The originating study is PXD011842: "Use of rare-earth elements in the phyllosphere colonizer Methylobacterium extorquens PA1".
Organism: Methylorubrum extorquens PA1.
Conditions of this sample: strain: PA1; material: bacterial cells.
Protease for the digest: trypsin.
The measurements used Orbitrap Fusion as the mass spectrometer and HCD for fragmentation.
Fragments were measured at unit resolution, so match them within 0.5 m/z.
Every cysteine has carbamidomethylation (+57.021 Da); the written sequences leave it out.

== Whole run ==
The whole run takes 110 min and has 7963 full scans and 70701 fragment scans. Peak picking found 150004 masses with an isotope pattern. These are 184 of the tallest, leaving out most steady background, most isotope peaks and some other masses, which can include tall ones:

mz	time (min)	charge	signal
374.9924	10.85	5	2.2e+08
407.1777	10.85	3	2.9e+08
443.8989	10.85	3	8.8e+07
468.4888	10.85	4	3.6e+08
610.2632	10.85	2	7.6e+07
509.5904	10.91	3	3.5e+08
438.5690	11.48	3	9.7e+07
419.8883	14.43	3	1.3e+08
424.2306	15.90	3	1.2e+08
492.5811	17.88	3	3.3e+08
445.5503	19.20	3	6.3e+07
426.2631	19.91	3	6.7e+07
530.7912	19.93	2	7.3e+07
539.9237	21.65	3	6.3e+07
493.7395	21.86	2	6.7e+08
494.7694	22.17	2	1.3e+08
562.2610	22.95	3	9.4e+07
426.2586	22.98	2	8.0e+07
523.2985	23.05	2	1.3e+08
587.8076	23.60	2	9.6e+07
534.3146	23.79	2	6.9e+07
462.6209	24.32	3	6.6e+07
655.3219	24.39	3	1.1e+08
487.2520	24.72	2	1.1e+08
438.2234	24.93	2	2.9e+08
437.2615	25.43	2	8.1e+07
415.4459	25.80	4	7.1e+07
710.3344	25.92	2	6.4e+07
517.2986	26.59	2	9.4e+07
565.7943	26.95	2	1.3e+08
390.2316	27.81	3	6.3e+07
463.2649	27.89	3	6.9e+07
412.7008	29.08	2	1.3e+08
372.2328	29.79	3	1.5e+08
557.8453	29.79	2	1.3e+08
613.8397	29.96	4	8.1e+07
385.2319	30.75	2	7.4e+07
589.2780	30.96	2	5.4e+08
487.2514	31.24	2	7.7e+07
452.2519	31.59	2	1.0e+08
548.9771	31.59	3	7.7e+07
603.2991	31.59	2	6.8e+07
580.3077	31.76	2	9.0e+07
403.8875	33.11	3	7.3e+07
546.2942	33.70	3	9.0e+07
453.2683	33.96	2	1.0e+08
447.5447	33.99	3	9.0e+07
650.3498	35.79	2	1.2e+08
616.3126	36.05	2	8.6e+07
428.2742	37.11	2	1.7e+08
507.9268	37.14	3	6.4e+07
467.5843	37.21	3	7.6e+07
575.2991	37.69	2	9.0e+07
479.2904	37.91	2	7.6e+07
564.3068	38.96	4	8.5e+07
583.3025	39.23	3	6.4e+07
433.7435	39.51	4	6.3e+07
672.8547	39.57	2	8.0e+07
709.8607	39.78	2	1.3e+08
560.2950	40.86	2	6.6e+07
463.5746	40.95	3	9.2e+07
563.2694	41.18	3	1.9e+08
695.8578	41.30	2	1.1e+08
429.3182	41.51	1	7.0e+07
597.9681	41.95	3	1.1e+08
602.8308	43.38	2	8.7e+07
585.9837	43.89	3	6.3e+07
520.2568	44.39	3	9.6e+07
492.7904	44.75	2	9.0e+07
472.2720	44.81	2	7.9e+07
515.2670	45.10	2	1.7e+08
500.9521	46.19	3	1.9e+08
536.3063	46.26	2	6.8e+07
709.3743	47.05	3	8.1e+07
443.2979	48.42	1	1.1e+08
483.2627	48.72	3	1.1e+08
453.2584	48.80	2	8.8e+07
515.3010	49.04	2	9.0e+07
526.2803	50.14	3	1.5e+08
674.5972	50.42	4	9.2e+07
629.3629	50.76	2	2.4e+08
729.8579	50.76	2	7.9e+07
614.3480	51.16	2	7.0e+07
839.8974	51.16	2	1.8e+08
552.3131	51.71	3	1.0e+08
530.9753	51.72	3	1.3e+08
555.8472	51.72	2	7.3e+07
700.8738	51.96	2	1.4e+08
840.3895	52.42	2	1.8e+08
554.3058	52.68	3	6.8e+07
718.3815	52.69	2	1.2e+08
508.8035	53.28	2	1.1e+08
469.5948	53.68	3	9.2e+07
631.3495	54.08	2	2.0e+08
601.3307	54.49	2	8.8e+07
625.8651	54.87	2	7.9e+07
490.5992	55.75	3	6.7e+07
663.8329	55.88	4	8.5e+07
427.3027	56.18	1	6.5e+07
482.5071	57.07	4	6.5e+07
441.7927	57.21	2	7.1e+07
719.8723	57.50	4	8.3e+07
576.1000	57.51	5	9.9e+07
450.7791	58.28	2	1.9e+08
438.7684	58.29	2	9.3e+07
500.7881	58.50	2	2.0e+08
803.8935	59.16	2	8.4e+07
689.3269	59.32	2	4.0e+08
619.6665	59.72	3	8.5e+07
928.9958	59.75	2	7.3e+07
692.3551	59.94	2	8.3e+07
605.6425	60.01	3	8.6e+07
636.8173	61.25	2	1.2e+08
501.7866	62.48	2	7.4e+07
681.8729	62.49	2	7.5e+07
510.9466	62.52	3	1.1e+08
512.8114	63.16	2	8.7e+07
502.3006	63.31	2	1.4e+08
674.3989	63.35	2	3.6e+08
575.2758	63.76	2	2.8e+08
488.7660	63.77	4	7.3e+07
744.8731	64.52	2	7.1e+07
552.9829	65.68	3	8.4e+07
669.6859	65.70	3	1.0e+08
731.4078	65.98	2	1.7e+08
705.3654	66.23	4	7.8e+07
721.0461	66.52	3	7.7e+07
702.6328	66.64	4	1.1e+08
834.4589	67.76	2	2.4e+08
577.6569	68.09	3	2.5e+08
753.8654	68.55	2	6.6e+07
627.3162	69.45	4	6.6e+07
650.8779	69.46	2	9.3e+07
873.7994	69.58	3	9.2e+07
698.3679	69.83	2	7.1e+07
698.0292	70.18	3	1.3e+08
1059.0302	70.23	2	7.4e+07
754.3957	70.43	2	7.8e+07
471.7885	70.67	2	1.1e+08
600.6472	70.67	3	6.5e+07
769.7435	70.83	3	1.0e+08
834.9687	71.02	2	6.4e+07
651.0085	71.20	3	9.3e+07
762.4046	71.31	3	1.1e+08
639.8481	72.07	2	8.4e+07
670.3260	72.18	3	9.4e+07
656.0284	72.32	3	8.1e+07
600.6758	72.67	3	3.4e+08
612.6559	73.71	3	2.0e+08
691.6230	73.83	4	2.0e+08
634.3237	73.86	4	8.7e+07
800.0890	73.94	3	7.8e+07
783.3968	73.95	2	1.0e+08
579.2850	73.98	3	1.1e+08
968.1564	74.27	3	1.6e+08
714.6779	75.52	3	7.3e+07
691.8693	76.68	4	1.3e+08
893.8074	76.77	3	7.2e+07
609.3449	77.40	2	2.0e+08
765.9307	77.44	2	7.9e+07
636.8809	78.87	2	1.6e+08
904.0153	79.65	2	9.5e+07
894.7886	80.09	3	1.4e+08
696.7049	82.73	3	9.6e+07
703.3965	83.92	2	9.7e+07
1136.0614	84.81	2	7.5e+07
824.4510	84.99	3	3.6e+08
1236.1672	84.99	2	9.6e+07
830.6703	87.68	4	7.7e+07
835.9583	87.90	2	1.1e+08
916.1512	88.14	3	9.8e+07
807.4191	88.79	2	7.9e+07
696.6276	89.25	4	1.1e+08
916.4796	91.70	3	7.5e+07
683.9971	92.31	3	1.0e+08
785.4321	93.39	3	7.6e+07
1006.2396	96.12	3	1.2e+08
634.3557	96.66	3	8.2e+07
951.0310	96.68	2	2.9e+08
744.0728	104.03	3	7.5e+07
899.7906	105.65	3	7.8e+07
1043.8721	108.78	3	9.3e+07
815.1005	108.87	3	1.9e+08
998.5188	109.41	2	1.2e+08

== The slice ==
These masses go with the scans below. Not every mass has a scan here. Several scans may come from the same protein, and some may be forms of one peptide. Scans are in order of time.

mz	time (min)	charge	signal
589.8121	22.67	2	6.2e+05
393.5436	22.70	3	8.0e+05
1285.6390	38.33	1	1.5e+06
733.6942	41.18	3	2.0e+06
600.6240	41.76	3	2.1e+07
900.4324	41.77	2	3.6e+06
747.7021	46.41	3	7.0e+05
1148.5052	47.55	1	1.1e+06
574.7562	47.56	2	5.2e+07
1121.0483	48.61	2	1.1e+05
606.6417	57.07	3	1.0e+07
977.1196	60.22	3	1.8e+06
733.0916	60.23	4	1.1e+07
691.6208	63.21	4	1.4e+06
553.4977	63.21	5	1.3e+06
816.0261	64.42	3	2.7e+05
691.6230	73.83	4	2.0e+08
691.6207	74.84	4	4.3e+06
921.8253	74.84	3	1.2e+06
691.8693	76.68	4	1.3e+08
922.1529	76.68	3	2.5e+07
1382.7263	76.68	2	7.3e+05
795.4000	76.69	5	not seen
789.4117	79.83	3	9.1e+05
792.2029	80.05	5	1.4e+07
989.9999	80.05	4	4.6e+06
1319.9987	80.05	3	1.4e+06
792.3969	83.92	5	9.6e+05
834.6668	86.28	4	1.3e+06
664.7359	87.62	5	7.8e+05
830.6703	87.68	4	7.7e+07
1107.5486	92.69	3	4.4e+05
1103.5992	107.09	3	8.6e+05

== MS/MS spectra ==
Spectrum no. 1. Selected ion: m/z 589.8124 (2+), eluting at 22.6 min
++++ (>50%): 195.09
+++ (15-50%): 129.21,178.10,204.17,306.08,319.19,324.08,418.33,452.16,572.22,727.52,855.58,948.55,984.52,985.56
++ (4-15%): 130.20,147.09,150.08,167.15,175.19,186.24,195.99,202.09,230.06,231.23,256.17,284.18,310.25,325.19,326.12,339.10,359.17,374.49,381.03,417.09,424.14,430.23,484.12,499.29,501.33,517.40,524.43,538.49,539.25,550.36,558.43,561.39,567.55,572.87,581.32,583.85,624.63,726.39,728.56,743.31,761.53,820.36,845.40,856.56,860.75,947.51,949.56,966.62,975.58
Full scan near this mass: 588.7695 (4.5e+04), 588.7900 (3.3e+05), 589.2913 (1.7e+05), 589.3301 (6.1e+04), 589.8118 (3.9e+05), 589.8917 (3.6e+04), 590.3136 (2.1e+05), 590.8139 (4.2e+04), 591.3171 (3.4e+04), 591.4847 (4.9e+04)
Peptide matches:
#1 GHEGAPLVVDGK 99%
Labelled peaks: 129.21 -> y1-H2O+, 147.09 -> y1+, 167.15 -> a2+, 186.24 -> y2-H2O+, 195.09 -> b2+, 204.17 -> y2+, 306.08 -> b3-H2O+, 319.19 -> y3+, 324.08 -> b3+, 418.33 -> y4+, 424.14 -> a5+, 452.16 -> b5+, 499.29 -> y5-H2O+, 517.40 -> y5+, 561.39 -> y11++, 727.52 -> y7+, 728.56 -> y7+ M+1, 743.31 -> b8-H2O+, 761.53 -> b8+, 855.58 -> y9+, 856.56 -> y9+ M+1, 947.51 -> a10+, 966.62 -> y10-H2O+, 975.58 -> b10+, 984.52 -> y10+, 985.56 -> y10+ M+1

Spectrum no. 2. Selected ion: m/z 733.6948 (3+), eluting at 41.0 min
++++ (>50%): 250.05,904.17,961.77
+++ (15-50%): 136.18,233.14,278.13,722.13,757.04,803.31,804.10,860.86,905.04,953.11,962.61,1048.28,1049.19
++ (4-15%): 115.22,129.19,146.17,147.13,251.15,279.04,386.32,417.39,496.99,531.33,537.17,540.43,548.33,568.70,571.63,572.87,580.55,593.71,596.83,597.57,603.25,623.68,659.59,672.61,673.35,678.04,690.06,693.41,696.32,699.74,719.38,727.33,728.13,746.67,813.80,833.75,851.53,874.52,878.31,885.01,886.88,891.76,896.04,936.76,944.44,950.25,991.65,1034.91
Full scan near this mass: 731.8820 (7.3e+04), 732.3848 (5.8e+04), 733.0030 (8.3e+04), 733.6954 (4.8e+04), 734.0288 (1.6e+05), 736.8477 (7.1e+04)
Peptide matches:
#1 NYDSNN(+0.98)FSDLKQINKGNVK 35%
#2 NYDSN(+0.98)NFSDLKQINKGNVK 30%
#3 NYDSNNFSDLKQ(+0.98)INKGNVK 25%
The fragments leave the site open.
Labelled peaks (top candidate): 129.19 -> y1-H2O+, 136.18 -> imm Y, 250.05 -> a2+, 278.13 -> b2+, 417.39 -> y4+, 571.63 -> y10++, 603.25 -> y16+++, 659.59 -> y6+, 672.61 -> y12++, 803.31 -> y14++, 851.53 -> y15-H2O++, 860.86 -> y15++, 904.17 -> y16++, 961.77 -> y17++

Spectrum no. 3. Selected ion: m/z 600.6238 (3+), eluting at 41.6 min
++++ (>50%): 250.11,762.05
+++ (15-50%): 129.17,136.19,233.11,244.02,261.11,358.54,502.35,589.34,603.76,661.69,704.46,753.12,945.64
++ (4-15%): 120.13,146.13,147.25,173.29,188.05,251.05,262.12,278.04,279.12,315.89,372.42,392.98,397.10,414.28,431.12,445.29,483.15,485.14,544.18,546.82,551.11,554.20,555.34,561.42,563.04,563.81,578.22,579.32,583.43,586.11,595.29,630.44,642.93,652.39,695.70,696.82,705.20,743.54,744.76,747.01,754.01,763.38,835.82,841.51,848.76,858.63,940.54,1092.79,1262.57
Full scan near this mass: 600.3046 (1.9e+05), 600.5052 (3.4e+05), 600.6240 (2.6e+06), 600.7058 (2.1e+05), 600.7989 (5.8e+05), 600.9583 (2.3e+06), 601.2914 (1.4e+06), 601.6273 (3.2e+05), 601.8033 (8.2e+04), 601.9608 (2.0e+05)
Peptide matches:
#1 NYDSNNFSDLKQINK 99%
Labelled peaks: 120.13 -> imm F, 129.17 -> y1-H2O+, 136.19 -> imm Y, 147.25 -> y1+, 250.11 -> a2+, 261.11 -> y2+, 278.04 -> b2+, 315.89 -> y5++ or y8+++, 372.42 -> y6++, 502.35 -> y4+, 546.82 -> y9++, 563.04 -> y14+++, 586.11 -> b10++, 603.76 -> y10++, 630.44 -> y5+, 704.46 -> y12++, 743.54 -> y6+, 753.12 -> y13-H2O++, 762.05 -> y13++, 841.51 -> y7-NH3+, 858.63 -> y7+, 945.64 -> y8+, 1092.79 -> y9+

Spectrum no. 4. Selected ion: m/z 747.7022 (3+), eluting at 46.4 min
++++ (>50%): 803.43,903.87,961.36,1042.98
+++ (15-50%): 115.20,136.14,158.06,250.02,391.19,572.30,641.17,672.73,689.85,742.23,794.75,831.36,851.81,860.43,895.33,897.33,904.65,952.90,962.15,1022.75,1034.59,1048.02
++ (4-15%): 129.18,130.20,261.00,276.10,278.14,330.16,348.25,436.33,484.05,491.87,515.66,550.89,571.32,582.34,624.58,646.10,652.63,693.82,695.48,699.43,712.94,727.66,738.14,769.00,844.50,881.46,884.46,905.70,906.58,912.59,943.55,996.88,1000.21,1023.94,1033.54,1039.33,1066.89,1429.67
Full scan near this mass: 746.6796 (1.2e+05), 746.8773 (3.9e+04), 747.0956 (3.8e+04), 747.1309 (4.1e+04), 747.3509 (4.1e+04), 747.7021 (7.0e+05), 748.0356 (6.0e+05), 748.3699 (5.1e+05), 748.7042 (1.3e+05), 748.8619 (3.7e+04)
Peptide matches:
#1 (+43.01)-NYDSNNFSDLKQINKGNVK 50%
Labelled peaks: 129.18 -> y1-H2O+, 130.20 -> a1+ or y1-NH3+, 136.14 -> imm Y, 158.06 -> b1+, 330.16 -> y6++, 436.33 -> b3+, 550.89 -> b9++, 571.32 -> y10++, 672.73 -> y12++, 695.48 -> y18+++, 803.43 -> y14++, 860.43 -> y15++, 903.87 -> y16++, 961.36 -> y17++, 1042.98 -> y18++, 1048.02 -> b18++

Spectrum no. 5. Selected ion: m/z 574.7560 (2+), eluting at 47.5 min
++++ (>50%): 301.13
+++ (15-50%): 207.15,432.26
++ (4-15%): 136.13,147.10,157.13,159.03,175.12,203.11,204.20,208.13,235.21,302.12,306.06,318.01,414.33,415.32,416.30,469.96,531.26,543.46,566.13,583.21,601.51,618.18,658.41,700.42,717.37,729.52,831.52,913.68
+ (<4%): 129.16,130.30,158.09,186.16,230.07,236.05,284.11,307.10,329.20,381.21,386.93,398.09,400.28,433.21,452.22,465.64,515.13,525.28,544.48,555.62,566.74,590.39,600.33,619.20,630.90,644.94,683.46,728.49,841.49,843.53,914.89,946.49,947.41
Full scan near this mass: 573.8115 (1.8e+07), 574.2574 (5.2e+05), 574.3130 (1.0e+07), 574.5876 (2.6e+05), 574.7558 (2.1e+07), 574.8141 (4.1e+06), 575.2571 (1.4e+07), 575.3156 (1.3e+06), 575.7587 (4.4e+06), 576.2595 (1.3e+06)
Peptide matches:
#1 SDDNWVMPGK 99%
Labelled peaks: 129.16 -> y1-H2O+, 147.10 -> y1+, 159.03 -> imm W, 175.12 -> a2+, 203.11 -> b2+, 204.20 -> y2+, 301.13 -> y3+, 318.01 -> b3+, 432.26 -> y4+, 433.21 -> y4+ M+1, 531.26 -> y5+, 600.33 -> b5-H2O+, 618.18 -> b5+, 619.20 -> b5+ M+1, 831.52 -> y7+, 946.49 -> y8+

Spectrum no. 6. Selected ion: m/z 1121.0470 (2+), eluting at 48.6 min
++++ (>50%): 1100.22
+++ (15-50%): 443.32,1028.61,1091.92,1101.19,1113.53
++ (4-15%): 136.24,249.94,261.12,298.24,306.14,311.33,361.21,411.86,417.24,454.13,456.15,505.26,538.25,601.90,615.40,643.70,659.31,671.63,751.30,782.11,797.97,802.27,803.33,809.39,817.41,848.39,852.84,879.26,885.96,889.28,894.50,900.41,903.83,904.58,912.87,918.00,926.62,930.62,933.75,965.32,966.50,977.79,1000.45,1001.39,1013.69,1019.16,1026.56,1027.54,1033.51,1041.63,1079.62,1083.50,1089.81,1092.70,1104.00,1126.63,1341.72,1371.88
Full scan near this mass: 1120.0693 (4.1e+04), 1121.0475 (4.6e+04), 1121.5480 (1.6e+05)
Peptide matches:
#1 (+43.01)-NYDSNNFSDLKQINKGNVK 70%
Labelled peaks: 417.24 -> y4+, 505.26 -> b4-H2O+, 659.31 -> y6+, 751.30 -> b6+, 803.33 -> y14++, 894.50 -> y16-H2O++, 900.41 -> y8+, 903.83 -> y16++ or b15-H2O++, 912.87 -> b15++, 1028.61 -> y9+, 1100.22 -> b9+, 1101.19 -> b9+ M+1, 1341.72 -> b11+

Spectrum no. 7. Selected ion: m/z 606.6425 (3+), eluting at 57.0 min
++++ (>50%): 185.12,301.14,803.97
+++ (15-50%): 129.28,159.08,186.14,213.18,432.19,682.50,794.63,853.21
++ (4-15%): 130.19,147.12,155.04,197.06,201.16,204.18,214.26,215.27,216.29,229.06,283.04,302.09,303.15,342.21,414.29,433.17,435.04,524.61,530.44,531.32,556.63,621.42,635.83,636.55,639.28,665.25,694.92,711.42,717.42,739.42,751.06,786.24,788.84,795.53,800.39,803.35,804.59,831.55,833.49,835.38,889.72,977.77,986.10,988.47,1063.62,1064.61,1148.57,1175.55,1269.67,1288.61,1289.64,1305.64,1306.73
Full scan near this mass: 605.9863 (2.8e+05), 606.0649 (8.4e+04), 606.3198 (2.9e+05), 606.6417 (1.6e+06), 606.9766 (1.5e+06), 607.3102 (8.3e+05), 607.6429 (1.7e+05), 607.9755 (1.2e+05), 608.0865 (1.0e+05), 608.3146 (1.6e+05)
Compared with scan 5, the neutral mass is about 669.41 Da heavier. The peaks in common include that scan's y1+, y2+, y3+, y4+, y5+ and y7+.
Peptide matches:
#1 LVELSKSDDNWVMPGK 99%
Labelled peaks: 147.12 -> y1+, 159.08 -> imm W, 185.12 -> a2+, 204.18 -> y2+, 213.18 -> b2+, 301.14 -> y3+, 342.21 -> b3+, 414.29 -> y4-H2O+, 432.19 -> y4+, 433.17 -> y4+ M+1, 531.32 -> y5+, 639.28 -> y11++, 682.50 -> y12++, 717.42 -> y6+, 794.63 -> y14-H2O++, 803.35 -> y14++, 831.55 -> y7+, 853.21 -> y15++, 1148.57 -> y10+, 1269.67 -> b11-H2O+

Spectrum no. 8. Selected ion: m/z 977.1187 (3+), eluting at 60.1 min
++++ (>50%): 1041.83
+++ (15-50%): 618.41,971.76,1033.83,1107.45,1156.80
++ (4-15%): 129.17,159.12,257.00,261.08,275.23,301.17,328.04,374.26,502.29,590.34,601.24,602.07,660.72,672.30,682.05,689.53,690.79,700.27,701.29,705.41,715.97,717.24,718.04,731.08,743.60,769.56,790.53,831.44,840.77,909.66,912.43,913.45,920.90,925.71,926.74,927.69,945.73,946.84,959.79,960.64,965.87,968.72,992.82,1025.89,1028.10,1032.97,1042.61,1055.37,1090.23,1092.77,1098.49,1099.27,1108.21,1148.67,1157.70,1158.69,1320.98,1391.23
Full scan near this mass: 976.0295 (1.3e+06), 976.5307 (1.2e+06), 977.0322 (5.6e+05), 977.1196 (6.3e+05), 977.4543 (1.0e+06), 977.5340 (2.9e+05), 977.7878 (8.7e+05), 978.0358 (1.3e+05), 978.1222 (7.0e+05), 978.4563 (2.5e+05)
Compared with scan 3, this peptide measures about 1129.48 Da heavier. The peaks in common include scan 3's y2+, y4+, y6+, y8+ and y9+.
Peptide matches:
#1 SDDNWVMPGKNYDSNNFSDLKQINK 90%
Labelled peaks: 129.17 -> y1-H2O+, 159.12 -> imm W, 261.08 -> y2+, 374.26 -> y3+, 502.29 -> y4+, 590.34 -> a5+, 618.41 -> b5+, 700.27 -> b6-NH3+, 701.29 -> b6-NH3+ M+1, 743.60 -> y6+, 831.44 -> b7-NH3+, 840.77 -> y7-H2O+, 945.73 -> y8+, 946.84 -> y8+ M+1, 1041.83 -> y18++, 1092.77 -> y9+, 1098.49 -> y19-H2O++ or y19-NH3++, 1107.45 -> y19++, 1156.80 -> y20++, 1320.98 -> y11+

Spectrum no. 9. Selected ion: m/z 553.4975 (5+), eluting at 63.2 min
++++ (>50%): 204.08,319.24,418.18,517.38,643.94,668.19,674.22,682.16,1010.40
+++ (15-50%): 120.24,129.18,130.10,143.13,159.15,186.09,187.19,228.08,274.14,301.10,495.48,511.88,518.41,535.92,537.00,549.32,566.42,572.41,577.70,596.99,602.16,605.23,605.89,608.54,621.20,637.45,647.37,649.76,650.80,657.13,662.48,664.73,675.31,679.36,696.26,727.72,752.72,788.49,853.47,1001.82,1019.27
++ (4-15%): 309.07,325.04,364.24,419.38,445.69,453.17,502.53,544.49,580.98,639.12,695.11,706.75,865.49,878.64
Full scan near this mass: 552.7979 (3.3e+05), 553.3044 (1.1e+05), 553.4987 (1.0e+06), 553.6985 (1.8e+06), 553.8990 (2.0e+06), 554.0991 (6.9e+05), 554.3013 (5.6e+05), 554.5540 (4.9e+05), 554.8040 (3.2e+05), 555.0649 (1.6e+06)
Against scan 1, this peptide measures about 1584.84 Da heavier. Recurring here: scan 1's y2+, y3+, y4+ and y5+.
Peptide matches:
#1 QLRPAWTFSTGLLNGHEGAPLVVDGK 90%
Labelled peaks: 120.24 -> imm F, 129.18 -> y1-H2O+, 159.15 -> imm W, 186.09 -> y2-H2O+, 204.08 -> y2+, 319.24 -> y3+, 418.18 -> y4+, 495.48 -> b4+, 517.38 -> y5+, 518.41 -> y5+ M+1, 544.49 -> b9++, 566.42 -> b5+, 727.72 -> y7+ or b13-H2O++, 788.49 -> y16++, 853.47 -> b7+, 1019.27 -> b19++

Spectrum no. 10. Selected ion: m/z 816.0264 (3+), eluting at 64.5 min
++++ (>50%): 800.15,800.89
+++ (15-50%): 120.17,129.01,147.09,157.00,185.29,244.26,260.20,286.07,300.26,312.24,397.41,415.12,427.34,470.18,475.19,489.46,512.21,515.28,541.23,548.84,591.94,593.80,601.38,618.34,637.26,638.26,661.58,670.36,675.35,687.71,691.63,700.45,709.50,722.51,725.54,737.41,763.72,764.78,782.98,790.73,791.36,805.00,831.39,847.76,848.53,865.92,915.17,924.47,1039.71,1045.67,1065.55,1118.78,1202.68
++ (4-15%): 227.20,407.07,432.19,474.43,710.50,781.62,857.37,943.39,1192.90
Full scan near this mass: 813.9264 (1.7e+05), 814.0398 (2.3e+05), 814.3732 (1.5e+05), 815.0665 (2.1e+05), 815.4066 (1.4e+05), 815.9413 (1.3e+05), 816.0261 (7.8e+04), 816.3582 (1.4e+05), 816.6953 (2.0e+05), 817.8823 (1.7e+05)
Compared with scan 8, the neutral mass is about 483.28 Da lighter. Shared peaks include scan 8's b5+. Moved by the same mass, divided by the ion's charge: scan 8's y6+ to 260.20 (y2+ here), y18++ to 800.15 (y14++ here), y20++ to 915.17 (y16++ here).
Peptide matches:
#1 SDDNWVMPGKNYDSNNFSDLK 99%
Labelled peaks: 120.17 -> imm F, 147.09 -> y1+, 260.20 -> y2+, 415.12 -> b4-NH3+, 432.19 -> b4+, 618.34 -> b5+, 800.15 -> y14++, 831.39 -> b7-NH3+, 848.53 -> b7+, 915.17 -> y16++, 924.47 -> y8+, 1039.71 -> y9+, 1202.68 -> y10+

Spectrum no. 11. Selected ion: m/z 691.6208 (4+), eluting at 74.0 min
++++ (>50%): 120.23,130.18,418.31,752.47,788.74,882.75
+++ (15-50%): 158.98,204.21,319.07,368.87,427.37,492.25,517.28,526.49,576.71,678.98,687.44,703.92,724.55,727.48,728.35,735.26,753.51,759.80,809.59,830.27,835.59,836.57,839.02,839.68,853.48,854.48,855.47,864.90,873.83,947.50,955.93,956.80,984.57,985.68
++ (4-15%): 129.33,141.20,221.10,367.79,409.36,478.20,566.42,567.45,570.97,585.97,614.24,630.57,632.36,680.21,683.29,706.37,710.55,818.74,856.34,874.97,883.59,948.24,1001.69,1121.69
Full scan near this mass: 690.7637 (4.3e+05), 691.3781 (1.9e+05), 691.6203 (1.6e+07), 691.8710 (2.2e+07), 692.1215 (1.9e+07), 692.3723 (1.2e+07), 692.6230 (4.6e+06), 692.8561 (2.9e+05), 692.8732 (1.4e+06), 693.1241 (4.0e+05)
Same neutral mass as scan 9, at another charge, but 11 min later. The peaks in common include that scan's b5+, b7+, y2+, y3+, y4+, y5+ and y16++.
Peptide matches:
#1 QLRPAWTFSTGLLNGHEGAPLVVDGK 99%
Labelled peaks: 120.23 -> imm F, 158.98 -> imm W, 204.21 -> y2+, 319.07 -> y3+, 418.31 -> y4+, 427.37 -> b7++, 517.28 -> y5+, 566.42 -> b5+, 630.57 -> y6+, 687.44 -> precursor-H2O++++, 727.48 -> y7+, 728.35 -> y7+ M+1, 752.47 -> b6+, 753.51 -> b6+ M+1, 788.74 -> y16++, 839.02 -> y17++, 853.48 -> b7+, 854.48 -> b7+ M+1, 882.75 -> y18++, 955.93 -> y19++, 984.57 -> y10+, 1121.69 -> y11+

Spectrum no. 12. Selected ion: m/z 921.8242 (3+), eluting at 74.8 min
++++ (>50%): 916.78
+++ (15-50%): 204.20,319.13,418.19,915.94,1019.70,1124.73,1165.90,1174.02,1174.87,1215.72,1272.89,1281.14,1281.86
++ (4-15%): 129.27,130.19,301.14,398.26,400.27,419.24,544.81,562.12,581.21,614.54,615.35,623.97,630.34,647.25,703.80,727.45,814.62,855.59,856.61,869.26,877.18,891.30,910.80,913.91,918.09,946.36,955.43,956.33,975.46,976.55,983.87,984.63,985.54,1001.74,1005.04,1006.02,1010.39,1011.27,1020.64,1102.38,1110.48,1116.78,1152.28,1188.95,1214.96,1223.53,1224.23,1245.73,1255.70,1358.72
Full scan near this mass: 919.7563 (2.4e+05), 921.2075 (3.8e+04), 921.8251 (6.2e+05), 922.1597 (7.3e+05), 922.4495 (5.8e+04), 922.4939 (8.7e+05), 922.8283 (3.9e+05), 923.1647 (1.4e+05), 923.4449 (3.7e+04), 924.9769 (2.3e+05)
Same neutral mass as scan 9, in a different charge state, but 12 min later. The peaks in common include that scan's y2+, y3+ and y4+.
Peptide matches:
#1 QLRPAWTFSTGLLNGHEGAPLVVDGK 99%
Labelled peaks: 204.20 -> y2+, 301.14 -> y3-H2O+, 319.13 -> y3+, 398.26 -> b3+, 400.27 -> y4-H2O+, 418.19 -> y4+, 419.24 -> y4+ M+1, 630.34 -> y6+, 647.25 -> y13++, 727.45 -> y7+, 855.59 -> y9+, 915.94 -> precursor-H2O+++, 955.43 -> b17++, 983.87 -> b18++, 984.63 -> y10+, 985.54 -> y10+ M+1, 1174.02 -> b22++, 1174.87 -> y23-H2O++, 1223.53 -> b23++, 1245.73 -> b11+, 1281.14 -> b24++, 1358.72 -> b12+

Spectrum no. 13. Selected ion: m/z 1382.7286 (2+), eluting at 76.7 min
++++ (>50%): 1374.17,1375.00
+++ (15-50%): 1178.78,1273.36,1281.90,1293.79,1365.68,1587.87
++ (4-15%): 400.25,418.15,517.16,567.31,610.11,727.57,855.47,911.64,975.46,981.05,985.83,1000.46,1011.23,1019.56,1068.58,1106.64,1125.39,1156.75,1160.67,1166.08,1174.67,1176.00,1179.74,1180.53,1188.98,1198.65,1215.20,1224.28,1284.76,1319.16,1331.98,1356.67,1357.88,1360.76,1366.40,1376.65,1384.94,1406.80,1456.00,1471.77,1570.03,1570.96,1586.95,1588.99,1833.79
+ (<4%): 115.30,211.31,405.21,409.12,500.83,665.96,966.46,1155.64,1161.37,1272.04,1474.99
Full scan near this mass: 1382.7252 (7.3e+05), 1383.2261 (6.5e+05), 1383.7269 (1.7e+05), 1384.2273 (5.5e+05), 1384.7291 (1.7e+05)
Peptide matches:
#1 QLRPAWTFSTGLLN(+0.98)GHEGAPLVVDGK 90%
Labelled peaks: 400.25 -> y4-H2O+, 727.57 -> y7+, 855.47 -> y9+, 1160.67 -> y12-H2O+ or a10+, 1178.78 -> y12+, 1179.74 -> y12+ M+1, 1293.79 -> y13+, 1319.16 -> y25++, 1374.17 -> precursor-H2O++, 1406.80 -> y14+, 1471.77 -> b13+, 1570.03 -> b14-NH3+, 1570.96 -> b14-NH3+ M+1, 1586.95 -> b14+

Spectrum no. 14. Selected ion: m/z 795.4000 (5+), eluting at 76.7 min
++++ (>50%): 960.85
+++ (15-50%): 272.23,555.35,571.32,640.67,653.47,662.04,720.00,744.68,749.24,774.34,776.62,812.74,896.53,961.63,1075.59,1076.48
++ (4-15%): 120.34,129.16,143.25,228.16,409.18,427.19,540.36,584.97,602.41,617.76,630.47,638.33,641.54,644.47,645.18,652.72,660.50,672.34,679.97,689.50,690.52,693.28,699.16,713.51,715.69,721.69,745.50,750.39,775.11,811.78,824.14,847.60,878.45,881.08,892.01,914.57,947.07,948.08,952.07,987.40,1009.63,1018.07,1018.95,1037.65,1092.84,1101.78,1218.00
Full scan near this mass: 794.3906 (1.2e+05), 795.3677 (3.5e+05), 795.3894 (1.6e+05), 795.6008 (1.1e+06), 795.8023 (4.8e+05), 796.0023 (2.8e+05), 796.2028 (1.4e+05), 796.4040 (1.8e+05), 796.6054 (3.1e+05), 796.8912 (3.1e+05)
Peptide matches:
#1 M(+15.99)YIHTSFPNNTFALGLDDPGTILWQDKPKQNPAAR 90%
Labelled peaks: 640.67 -> y17+++, 662.04 -> b5+ or b11++, 749.24 -> b6+, 960.85 -> y17++ or b17-H2O++, 1009.63 -> y9+ or y18-NH3++, 1018.07 -> y18++, 1075.59 -> y19++ or y29+++

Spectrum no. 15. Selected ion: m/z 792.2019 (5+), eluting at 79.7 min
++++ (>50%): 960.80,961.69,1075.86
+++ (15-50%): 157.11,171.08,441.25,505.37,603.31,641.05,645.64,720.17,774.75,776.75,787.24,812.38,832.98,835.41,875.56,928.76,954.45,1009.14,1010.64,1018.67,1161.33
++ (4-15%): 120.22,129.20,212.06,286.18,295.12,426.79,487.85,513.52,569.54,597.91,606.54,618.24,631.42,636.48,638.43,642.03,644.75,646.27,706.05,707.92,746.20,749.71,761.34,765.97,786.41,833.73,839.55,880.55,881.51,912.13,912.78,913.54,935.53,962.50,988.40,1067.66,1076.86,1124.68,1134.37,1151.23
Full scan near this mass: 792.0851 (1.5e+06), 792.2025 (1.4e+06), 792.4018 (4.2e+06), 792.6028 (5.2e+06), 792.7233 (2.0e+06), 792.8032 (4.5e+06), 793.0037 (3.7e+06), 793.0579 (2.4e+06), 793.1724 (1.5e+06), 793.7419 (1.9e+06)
Peptide matches:
#1 MYIHTSFPNNTFALGLDDPGTILWQDKPKQNPAAR 90%
Labelled peaks: 120.22 -> imm F, 157.11 -> y1-H2O+, 295.12 -> b2+, 505.37 -> y9++, 603.31 -> b10++, 638.43 -> y6-H2O+, 641.05 -> y17+++, 646.27 -> b5+, 720.17 -> y12++, 776.75 -> y13++, 832.98 -> y14++, 880.55 -> b7+, 881.51 -> y8+, 960.80 -> y17++, 1010.64 -> b18-H2O++, 1075.86 -> y19++ or y29+++, 1124.68 -> y10+

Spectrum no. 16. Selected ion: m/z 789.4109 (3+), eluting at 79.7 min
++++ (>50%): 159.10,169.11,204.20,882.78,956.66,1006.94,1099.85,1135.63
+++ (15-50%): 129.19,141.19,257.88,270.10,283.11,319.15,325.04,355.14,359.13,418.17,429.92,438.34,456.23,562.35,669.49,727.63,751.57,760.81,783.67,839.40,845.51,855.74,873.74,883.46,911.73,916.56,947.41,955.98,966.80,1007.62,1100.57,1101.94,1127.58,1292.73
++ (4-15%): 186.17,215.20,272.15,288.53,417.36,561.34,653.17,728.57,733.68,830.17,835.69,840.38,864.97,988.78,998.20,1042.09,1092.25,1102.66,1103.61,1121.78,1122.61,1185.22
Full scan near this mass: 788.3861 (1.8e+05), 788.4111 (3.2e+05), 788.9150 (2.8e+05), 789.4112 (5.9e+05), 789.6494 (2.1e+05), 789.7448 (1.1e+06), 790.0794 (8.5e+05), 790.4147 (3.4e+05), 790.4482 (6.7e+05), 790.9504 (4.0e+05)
Compared with scan 12, the neutral mass is about 397.24 Da lighter. Recurring here: that scan's y2+, y3+, y4+, y7+ and y9+.
Peptide matches:
#1 PAWTFSTGLLNGHEGAPLVVDGK 99%
Labelled peaks: 129.19 -> y1-H2O+, 141.19 -> a2+, 159.10 -> imm W, 169.11 -> b2+, 186.17 -> y2-H2O+, 204.20 -> y2+, 319.15 -> y3+, 355.14 -> b3+, 418.17 -> y4+, 438.34 -> b4-H2O+, 456.23 -> b4+, 561.34 -> y11++, 727.63 -> y7+, 728.57 -> y7+ M+1, 733.68 -> y21+++, 783.67 -> precursor-H2O+++, 839.40 -> y17++, 855.74 -> y9+, 882.78 -> y18++, 916.56 -> b18-H2O++, 955.98 -> y19++, 1006.94 -> y20++, 1099.85 -> y21++, 1121.78 -> y11+, 1292.73 -> y13+

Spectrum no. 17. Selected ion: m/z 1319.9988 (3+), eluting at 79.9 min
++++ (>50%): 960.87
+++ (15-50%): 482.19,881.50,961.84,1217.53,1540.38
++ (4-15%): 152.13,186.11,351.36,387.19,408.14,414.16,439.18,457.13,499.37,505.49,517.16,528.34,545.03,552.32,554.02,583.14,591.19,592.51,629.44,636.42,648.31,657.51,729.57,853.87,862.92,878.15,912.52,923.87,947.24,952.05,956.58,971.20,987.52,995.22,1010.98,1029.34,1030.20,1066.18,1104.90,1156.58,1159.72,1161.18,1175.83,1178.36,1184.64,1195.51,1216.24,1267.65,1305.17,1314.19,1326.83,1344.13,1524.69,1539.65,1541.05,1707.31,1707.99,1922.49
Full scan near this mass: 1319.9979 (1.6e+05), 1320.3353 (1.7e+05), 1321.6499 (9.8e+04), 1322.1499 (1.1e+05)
Peptide matches:
#1 MYIHTSFPNNTFALGLDDPGTILWQ(+0.98)DKPKQNPAAR 50%
#2 MYIHTSFPNNTFALGLDDPGTILWQDKPKQNPAAR at M+1 20%
#3 MYIHTSFPNNTFALGLDDPGTILWQDKPKQ(+0.98)NPAAR 10%
#4 MYIHTSFPNNTFALGLDDPGTILWQDKPKQN(+0.98)PAAR 5%
Labelled peaks (top candidate): 408.14 -> b3+, 414.16 -> y4+, 505.49 -> y9++, 517.16 -> a4+, 528.34 -> y5+, 545.03 -> b4+, 881.50 -> y8+, 952.05 -> y17-H2O++, 956.58 -> y26+++, 960.87 -> y17++, 1104.90 -> y30+++, 1161.18 -> y21++, 1178.36 -> y32-H2O+++, 1184.64 -> y32+++, 1216.24 -> y33-H2O+++ or y33-NH3+++, 1217.53 -> y22++, 1314.19 -> precursor-H2O+++, 1326.83 -> y24++, 1344.13 -> b24-H2O++, 1524.69 -> b13+, 1539.65 -> y28++ or b27++

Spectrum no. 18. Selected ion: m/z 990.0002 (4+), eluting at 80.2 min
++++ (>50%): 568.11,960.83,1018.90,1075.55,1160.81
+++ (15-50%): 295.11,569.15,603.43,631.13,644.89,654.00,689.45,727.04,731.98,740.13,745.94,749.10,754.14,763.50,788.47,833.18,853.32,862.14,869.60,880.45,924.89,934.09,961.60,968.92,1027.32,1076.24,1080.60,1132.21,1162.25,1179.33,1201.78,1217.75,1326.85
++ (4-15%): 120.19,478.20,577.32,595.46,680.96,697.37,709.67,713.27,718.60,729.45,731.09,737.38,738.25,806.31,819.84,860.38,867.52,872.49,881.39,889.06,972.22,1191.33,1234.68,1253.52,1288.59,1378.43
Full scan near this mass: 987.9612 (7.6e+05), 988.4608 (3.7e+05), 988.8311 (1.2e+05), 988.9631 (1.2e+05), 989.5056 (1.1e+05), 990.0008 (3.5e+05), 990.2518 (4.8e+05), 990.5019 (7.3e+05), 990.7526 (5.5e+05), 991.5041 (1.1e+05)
The same neutral mass as scan 15, at another charge and at about the same time. Recurring here: scan 15's b2+, b7+, b10++, y14++ and y17++.
Peptide matches:
#1 MYIHTSFPNNTFALGLDDPGTILWQDKPKQNPAAR 90%
Labelled peaks: 120.19 -> imm F, 295.11 -> b2+, 603.43 -> b10++, 654.00 -> b11++, 833.18 -> y14++, 880.45 -> b7+, 960.83 -> y17++, 1075.55 -> y19++, 1132.21 -> y20++, 1160.81 -> y21++, 1234.68 -> y11-H2O+, 1288.59 -> b11-H2O+

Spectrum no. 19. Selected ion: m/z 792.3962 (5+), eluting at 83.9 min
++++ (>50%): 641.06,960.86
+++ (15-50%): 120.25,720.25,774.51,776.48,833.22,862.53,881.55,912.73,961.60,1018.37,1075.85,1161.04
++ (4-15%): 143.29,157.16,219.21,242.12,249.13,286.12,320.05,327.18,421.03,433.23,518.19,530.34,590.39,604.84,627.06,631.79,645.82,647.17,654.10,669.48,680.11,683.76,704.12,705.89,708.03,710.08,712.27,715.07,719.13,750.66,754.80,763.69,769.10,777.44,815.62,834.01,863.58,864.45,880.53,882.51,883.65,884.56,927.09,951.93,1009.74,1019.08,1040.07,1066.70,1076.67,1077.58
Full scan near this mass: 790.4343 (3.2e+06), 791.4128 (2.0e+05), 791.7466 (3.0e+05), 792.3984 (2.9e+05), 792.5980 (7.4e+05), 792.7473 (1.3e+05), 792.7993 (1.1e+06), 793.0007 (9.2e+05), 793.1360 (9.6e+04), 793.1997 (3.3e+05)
Peptide matches:
#1 MYIHTSFPNNTFALGLDDPGTILWQ(+0.98)DKPKQNPAAR 30%
#2 MYIHTSFPNNTFALGLDDPGTILWQDKPKQN(+0.98)PAAR 20%
#3 MYIHTSFPNNTFALGLDDPGTILWQDKPKQ(+0.98)NPAAR 10%
#4 MYIHTSFPNN(+0.98)TFALGLDDPGTILWQDKPKQNPAAR 10%
The fragments leave the site open.
Labelled peaks (top candidate): 120.25 -> imm F, 157.16 -> y1-H2O+, 641.06 -> y17+++, 654.10 -> b11++, 774.51 -> y21+++, 862.53 -> b7-H2O+, 880.53 -> b7+, 881.55 -> y8+, 882.51 -> y8+ M+1, 912.73 -> y16++ or y25-H2O+++, 960.86 -> y17++, 1009.74 -> y9+, 1075.85 -> y19++ or y29+++, 1161.04 -> y21++

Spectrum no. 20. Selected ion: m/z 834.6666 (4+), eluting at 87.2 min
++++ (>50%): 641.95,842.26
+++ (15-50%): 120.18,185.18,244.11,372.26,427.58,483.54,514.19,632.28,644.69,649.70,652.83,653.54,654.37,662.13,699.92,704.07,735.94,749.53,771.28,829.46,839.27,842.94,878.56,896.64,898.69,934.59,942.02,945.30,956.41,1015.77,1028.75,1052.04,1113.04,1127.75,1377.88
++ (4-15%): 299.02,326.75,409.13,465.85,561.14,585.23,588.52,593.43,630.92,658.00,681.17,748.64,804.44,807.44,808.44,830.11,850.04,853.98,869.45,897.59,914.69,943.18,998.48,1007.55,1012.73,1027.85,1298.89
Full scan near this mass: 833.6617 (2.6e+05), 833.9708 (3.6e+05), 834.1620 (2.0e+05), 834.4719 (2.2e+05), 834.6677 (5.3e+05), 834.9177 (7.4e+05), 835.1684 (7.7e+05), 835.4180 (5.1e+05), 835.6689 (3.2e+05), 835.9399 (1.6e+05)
Peptide matches:
#1 M(+15.99)YIHTSFPNNTFALGLDDPGTILWQDKPK 90%
Labelled peaks: 120.18 -> imm F, 244.11 -> y2+, 372.26 -> y3+, 561.14 -> b4+, 593.43 -> y10++ or y16-H2O+++, 641.95 -> y11++, 662.13 -> b5+ or b11++, 771.28 -> b13++, 842.26 -> y15++, 898.69 -> y16++, 914.69 -> y7+, 1007.55 -> y18++, 1027.85 -> b18++ or y8+

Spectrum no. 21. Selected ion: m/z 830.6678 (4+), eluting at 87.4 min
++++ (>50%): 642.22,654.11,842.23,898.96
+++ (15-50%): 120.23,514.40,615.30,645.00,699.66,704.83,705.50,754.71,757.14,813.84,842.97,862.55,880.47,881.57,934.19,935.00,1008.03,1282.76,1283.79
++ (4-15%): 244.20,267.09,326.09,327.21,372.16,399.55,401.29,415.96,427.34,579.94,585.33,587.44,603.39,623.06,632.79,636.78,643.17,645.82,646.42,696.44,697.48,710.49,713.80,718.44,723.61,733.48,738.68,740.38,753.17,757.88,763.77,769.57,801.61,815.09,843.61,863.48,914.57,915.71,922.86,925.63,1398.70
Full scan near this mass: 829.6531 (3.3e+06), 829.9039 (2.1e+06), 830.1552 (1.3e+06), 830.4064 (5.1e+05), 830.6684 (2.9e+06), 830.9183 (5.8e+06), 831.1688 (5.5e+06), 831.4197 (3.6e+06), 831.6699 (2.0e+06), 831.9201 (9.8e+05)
Relative to scan 20, the neutral mass is about 16.00 Da lighter. The peaks in common include that scan's y2+, y3+, y7+, y11++, y15++, y16++ and y18++.
Peptide matches:
#1 MYIHTSFPNNTFALGLDDPGTILWQDKPK 99%
Labelled peaks: 120.23 -> imm F, 244.20 -> y2+, 267.09 -> a2+, 372.16 -> y3+, 401.29 -> y6++, 514.40 -> y8++, 603.39 -> b10++, 615.30 -> y5+, 623.06 -> y17+++, 642.22 -> y11++, 645.00 -> b11-H2O++, 646.42 -> b5+, 654.11 -> b11++, 699.66 -> y12++, 733.48 -> b6+, 757.14 -> y13++, 801.61 -> y6+, 813.84 -> y14++, 842.23 -> y15++, 862.55 -> b7-H2O+, 863.48 -> b7-H2O+ M+1, 880.47 -> b7+, 898.96 -> y16++, 914.57 -> y7+, 934.19 -> y17++, 1008.03 -> y18++, 1282.76 -> y11+, 1283.79 -> y11+ M+1

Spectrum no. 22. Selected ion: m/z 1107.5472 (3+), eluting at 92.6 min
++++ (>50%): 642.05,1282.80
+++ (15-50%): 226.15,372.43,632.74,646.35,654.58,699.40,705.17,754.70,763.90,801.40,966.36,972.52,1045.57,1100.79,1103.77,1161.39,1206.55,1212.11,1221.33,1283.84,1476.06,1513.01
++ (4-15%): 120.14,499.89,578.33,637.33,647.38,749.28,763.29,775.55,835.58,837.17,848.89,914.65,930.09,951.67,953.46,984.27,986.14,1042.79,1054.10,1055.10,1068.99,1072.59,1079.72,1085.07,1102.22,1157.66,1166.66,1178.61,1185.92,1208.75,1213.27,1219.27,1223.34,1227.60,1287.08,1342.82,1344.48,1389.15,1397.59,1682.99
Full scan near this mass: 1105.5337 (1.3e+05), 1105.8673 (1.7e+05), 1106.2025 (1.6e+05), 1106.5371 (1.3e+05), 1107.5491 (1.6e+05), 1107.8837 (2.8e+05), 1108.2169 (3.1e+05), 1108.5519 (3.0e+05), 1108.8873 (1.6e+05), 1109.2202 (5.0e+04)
Compared with scan 21, this peptide measures about 0.98 Da heavier. Recurring here: scan 21's b5+, b11++, y3+, y6+, y7+, y11+, y11++ and y12++.
Peptide matches:
#1 MYIHTSFPNN(+0.98)TFALGLDDPGTILWQDKPK 60%
#2 MYIHTSFPN(+0.98)NTFALGLDDPGTILWQDKPK 35%
The fragments leave the site open.
Labelled peaks (top candidate): 120.14 -> imm F, 226.15 -> y2-H2O+, 372.43 -> y3+, 642.05 -> y11++, 646.35 -> b5+, 647.38 -> b5+ M+1, 654.58 -> b11++, 699.40 -> y12++, 801.40 -> y6+, 848.89 -> b15++, 914.65 -> y7+, 953.46 -> b17-H2O++, 1068.99 -> b19++, 1178.61 -> a10+, 1185.92 -> y10+, 1206.55 -> b10+, 1221.33 -> y22++, 1282.80 -> y11+, 1283.84 -> y11+ M+1, 1389.15 -> y25++, 1397.59 -> y12+, 1513.01 -> y13+, 1682.99 -> y15+

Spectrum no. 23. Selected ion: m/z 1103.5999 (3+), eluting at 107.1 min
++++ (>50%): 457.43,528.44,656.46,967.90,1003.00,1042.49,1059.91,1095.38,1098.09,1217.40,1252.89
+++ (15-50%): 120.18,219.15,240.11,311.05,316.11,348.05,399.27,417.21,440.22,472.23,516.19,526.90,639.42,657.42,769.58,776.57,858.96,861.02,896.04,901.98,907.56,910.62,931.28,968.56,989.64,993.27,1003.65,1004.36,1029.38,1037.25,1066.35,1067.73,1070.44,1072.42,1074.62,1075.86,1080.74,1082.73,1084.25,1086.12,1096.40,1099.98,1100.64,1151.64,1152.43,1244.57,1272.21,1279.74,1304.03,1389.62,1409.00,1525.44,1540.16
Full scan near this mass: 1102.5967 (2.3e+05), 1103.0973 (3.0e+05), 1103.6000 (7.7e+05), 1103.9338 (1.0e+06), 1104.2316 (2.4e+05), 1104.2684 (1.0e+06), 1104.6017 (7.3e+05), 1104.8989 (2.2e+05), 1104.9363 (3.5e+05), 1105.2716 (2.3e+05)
Peptide matches:
#1 FVTSVSALAMLALAPAALSSGAYANDKLVELSK 90%
Labelled peaks: 120.18 -> imm F, 219.15 -> a2+, 348.05 -> b3+, 417.21 -> b4-H2O+, 516.19 -> b5-H2O+, 967.90 -> y19++, 989.64 -> b10-H2O+, 1003.00 -> y20++, 1059.91 -> y21++, 1095.38 -> y22++, 1151.64 -> y23++, 1217.40 -> y24++, 1252.89 -> y25++, 1279.74 -> y11+, 1389.62 -> y13-H2O+

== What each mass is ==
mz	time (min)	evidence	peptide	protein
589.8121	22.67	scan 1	GHEGAPLVVDGK	mxaF
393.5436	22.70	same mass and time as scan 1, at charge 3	GHEGAPLVVDGK	mxaF
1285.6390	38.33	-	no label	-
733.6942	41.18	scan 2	NYDSNN(+0.98)FSDLKQINKGNVK (site uncertain)	mxaF
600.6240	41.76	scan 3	NYDSNNFSDLKQINK	mxaF
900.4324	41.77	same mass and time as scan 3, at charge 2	NYDSNNFSDLKQINK	mxaF
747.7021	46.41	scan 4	(+43.01)-NYDSNNFSDLKQINKGNVK (uncertain)	mxaF, if the peptide is right
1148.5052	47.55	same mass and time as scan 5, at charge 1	SDDNWVMPGK	mxaF
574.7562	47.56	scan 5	SDDNWVMPGK	mxaF
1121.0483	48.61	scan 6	(+43.01)-NYDSNNFSDLKQINKGNVK (uncertain)	mxaF, if the peptide is right
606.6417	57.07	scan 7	LVELSKSDDNWVMPGK	mxaF
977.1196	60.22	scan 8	SDDNWVMPGKNYDSNNFSDLKQINK	mxaF
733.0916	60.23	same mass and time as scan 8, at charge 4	SDDNWVMPGKNYDSNNFSDLKQINK	mxaF
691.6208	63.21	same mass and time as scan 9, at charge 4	QLRPAWTFSTGLLNGHEGAPLVVDGK	mxaF
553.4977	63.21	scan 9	QLRPAWTFSTGLLNGHEGAPLVVDGK	mxaF
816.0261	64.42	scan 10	SDDNWVMPGKNYDSNNFSDLK	mxaF
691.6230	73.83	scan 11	QLRPAWTFSTGLLNGHEGAPLVVDGK	mxaF
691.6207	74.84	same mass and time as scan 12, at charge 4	QLRPAWTFSTGLLNGHEGAPLVVDGK	mxaF
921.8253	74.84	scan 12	QLRPAWTFSTGLLNGHEGAPLVVDGK	mxaF
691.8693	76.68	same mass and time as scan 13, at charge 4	QLRPAWTFSTGLLN(+0.98)GHEGAPLVVDGK	mxaF
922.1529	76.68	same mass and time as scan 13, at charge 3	QLRPAWTFSTGLLN(+0.98)GHEGAPLVVDGK	mxaF
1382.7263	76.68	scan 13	QLRPAWTFSTGLLN(+0.98)GHEGAPLVVDGK	mxaF
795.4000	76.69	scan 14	M(+15.99)YIHTSFPNNTFALGLDDPGTILWQDKPKQNPAAR	mxaF
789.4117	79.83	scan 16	PAWTFSTGLLNGHEGAPLVVDGK	mxaF
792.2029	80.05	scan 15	MYIHTSFPNNTFALGLDDPGTILWQDKPKQNPAAR	mxaF
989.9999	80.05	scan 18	MYIHTSFPNNTFALGLDDPGTILWQDKPKQNPAAR	mxaF
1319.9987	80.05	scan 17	MYIHTSFPNNTFALGLDDPGTILWQ(+0.98)DKPKQNPAAR (modification uncertain)	mxaF
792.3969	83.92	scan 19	MYIHTSFPNNTFALGLDDPGTILWQ(+0.98)DKPKQNPAAR (only a guess)	mxaF, if the peptide is right
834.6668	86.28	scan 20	M(+15.99)YIHTSFPNNTFALGLDDPGTILWQDKPK	mxaF
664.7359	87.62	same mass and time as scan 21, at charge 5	MYIHTSFPNNTFALGLDDPGTILWQDKPK	mxaF
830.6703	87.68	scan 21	MYIHTSFPNNTFALGLDDPGTILWQDKPK	mxaF
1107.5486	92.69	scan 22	MYIHTSFPNN(+0.98)TFALGLDDPGTILWQDKPK (site uncertain)	mxaF
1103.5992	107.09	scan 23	FVTSVSALAMLALAPAALSSGAYANDKLVELSK	mxaF

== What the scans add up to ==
- Scans 1, 2, 3, 5, 7, 8, 9, 10, 11, 12, 13, 14, 15, 16, 17, 18, 20, 21, 22 and 23: 12 peptides of Methanol dehydrogenase, alpha subunit (mxaF, A0A1P8QPB7, Methylorubrum extorquens). These scans cover residues 4-126 of its 626 residues. Scans 4, 6 and 19 may belong here too.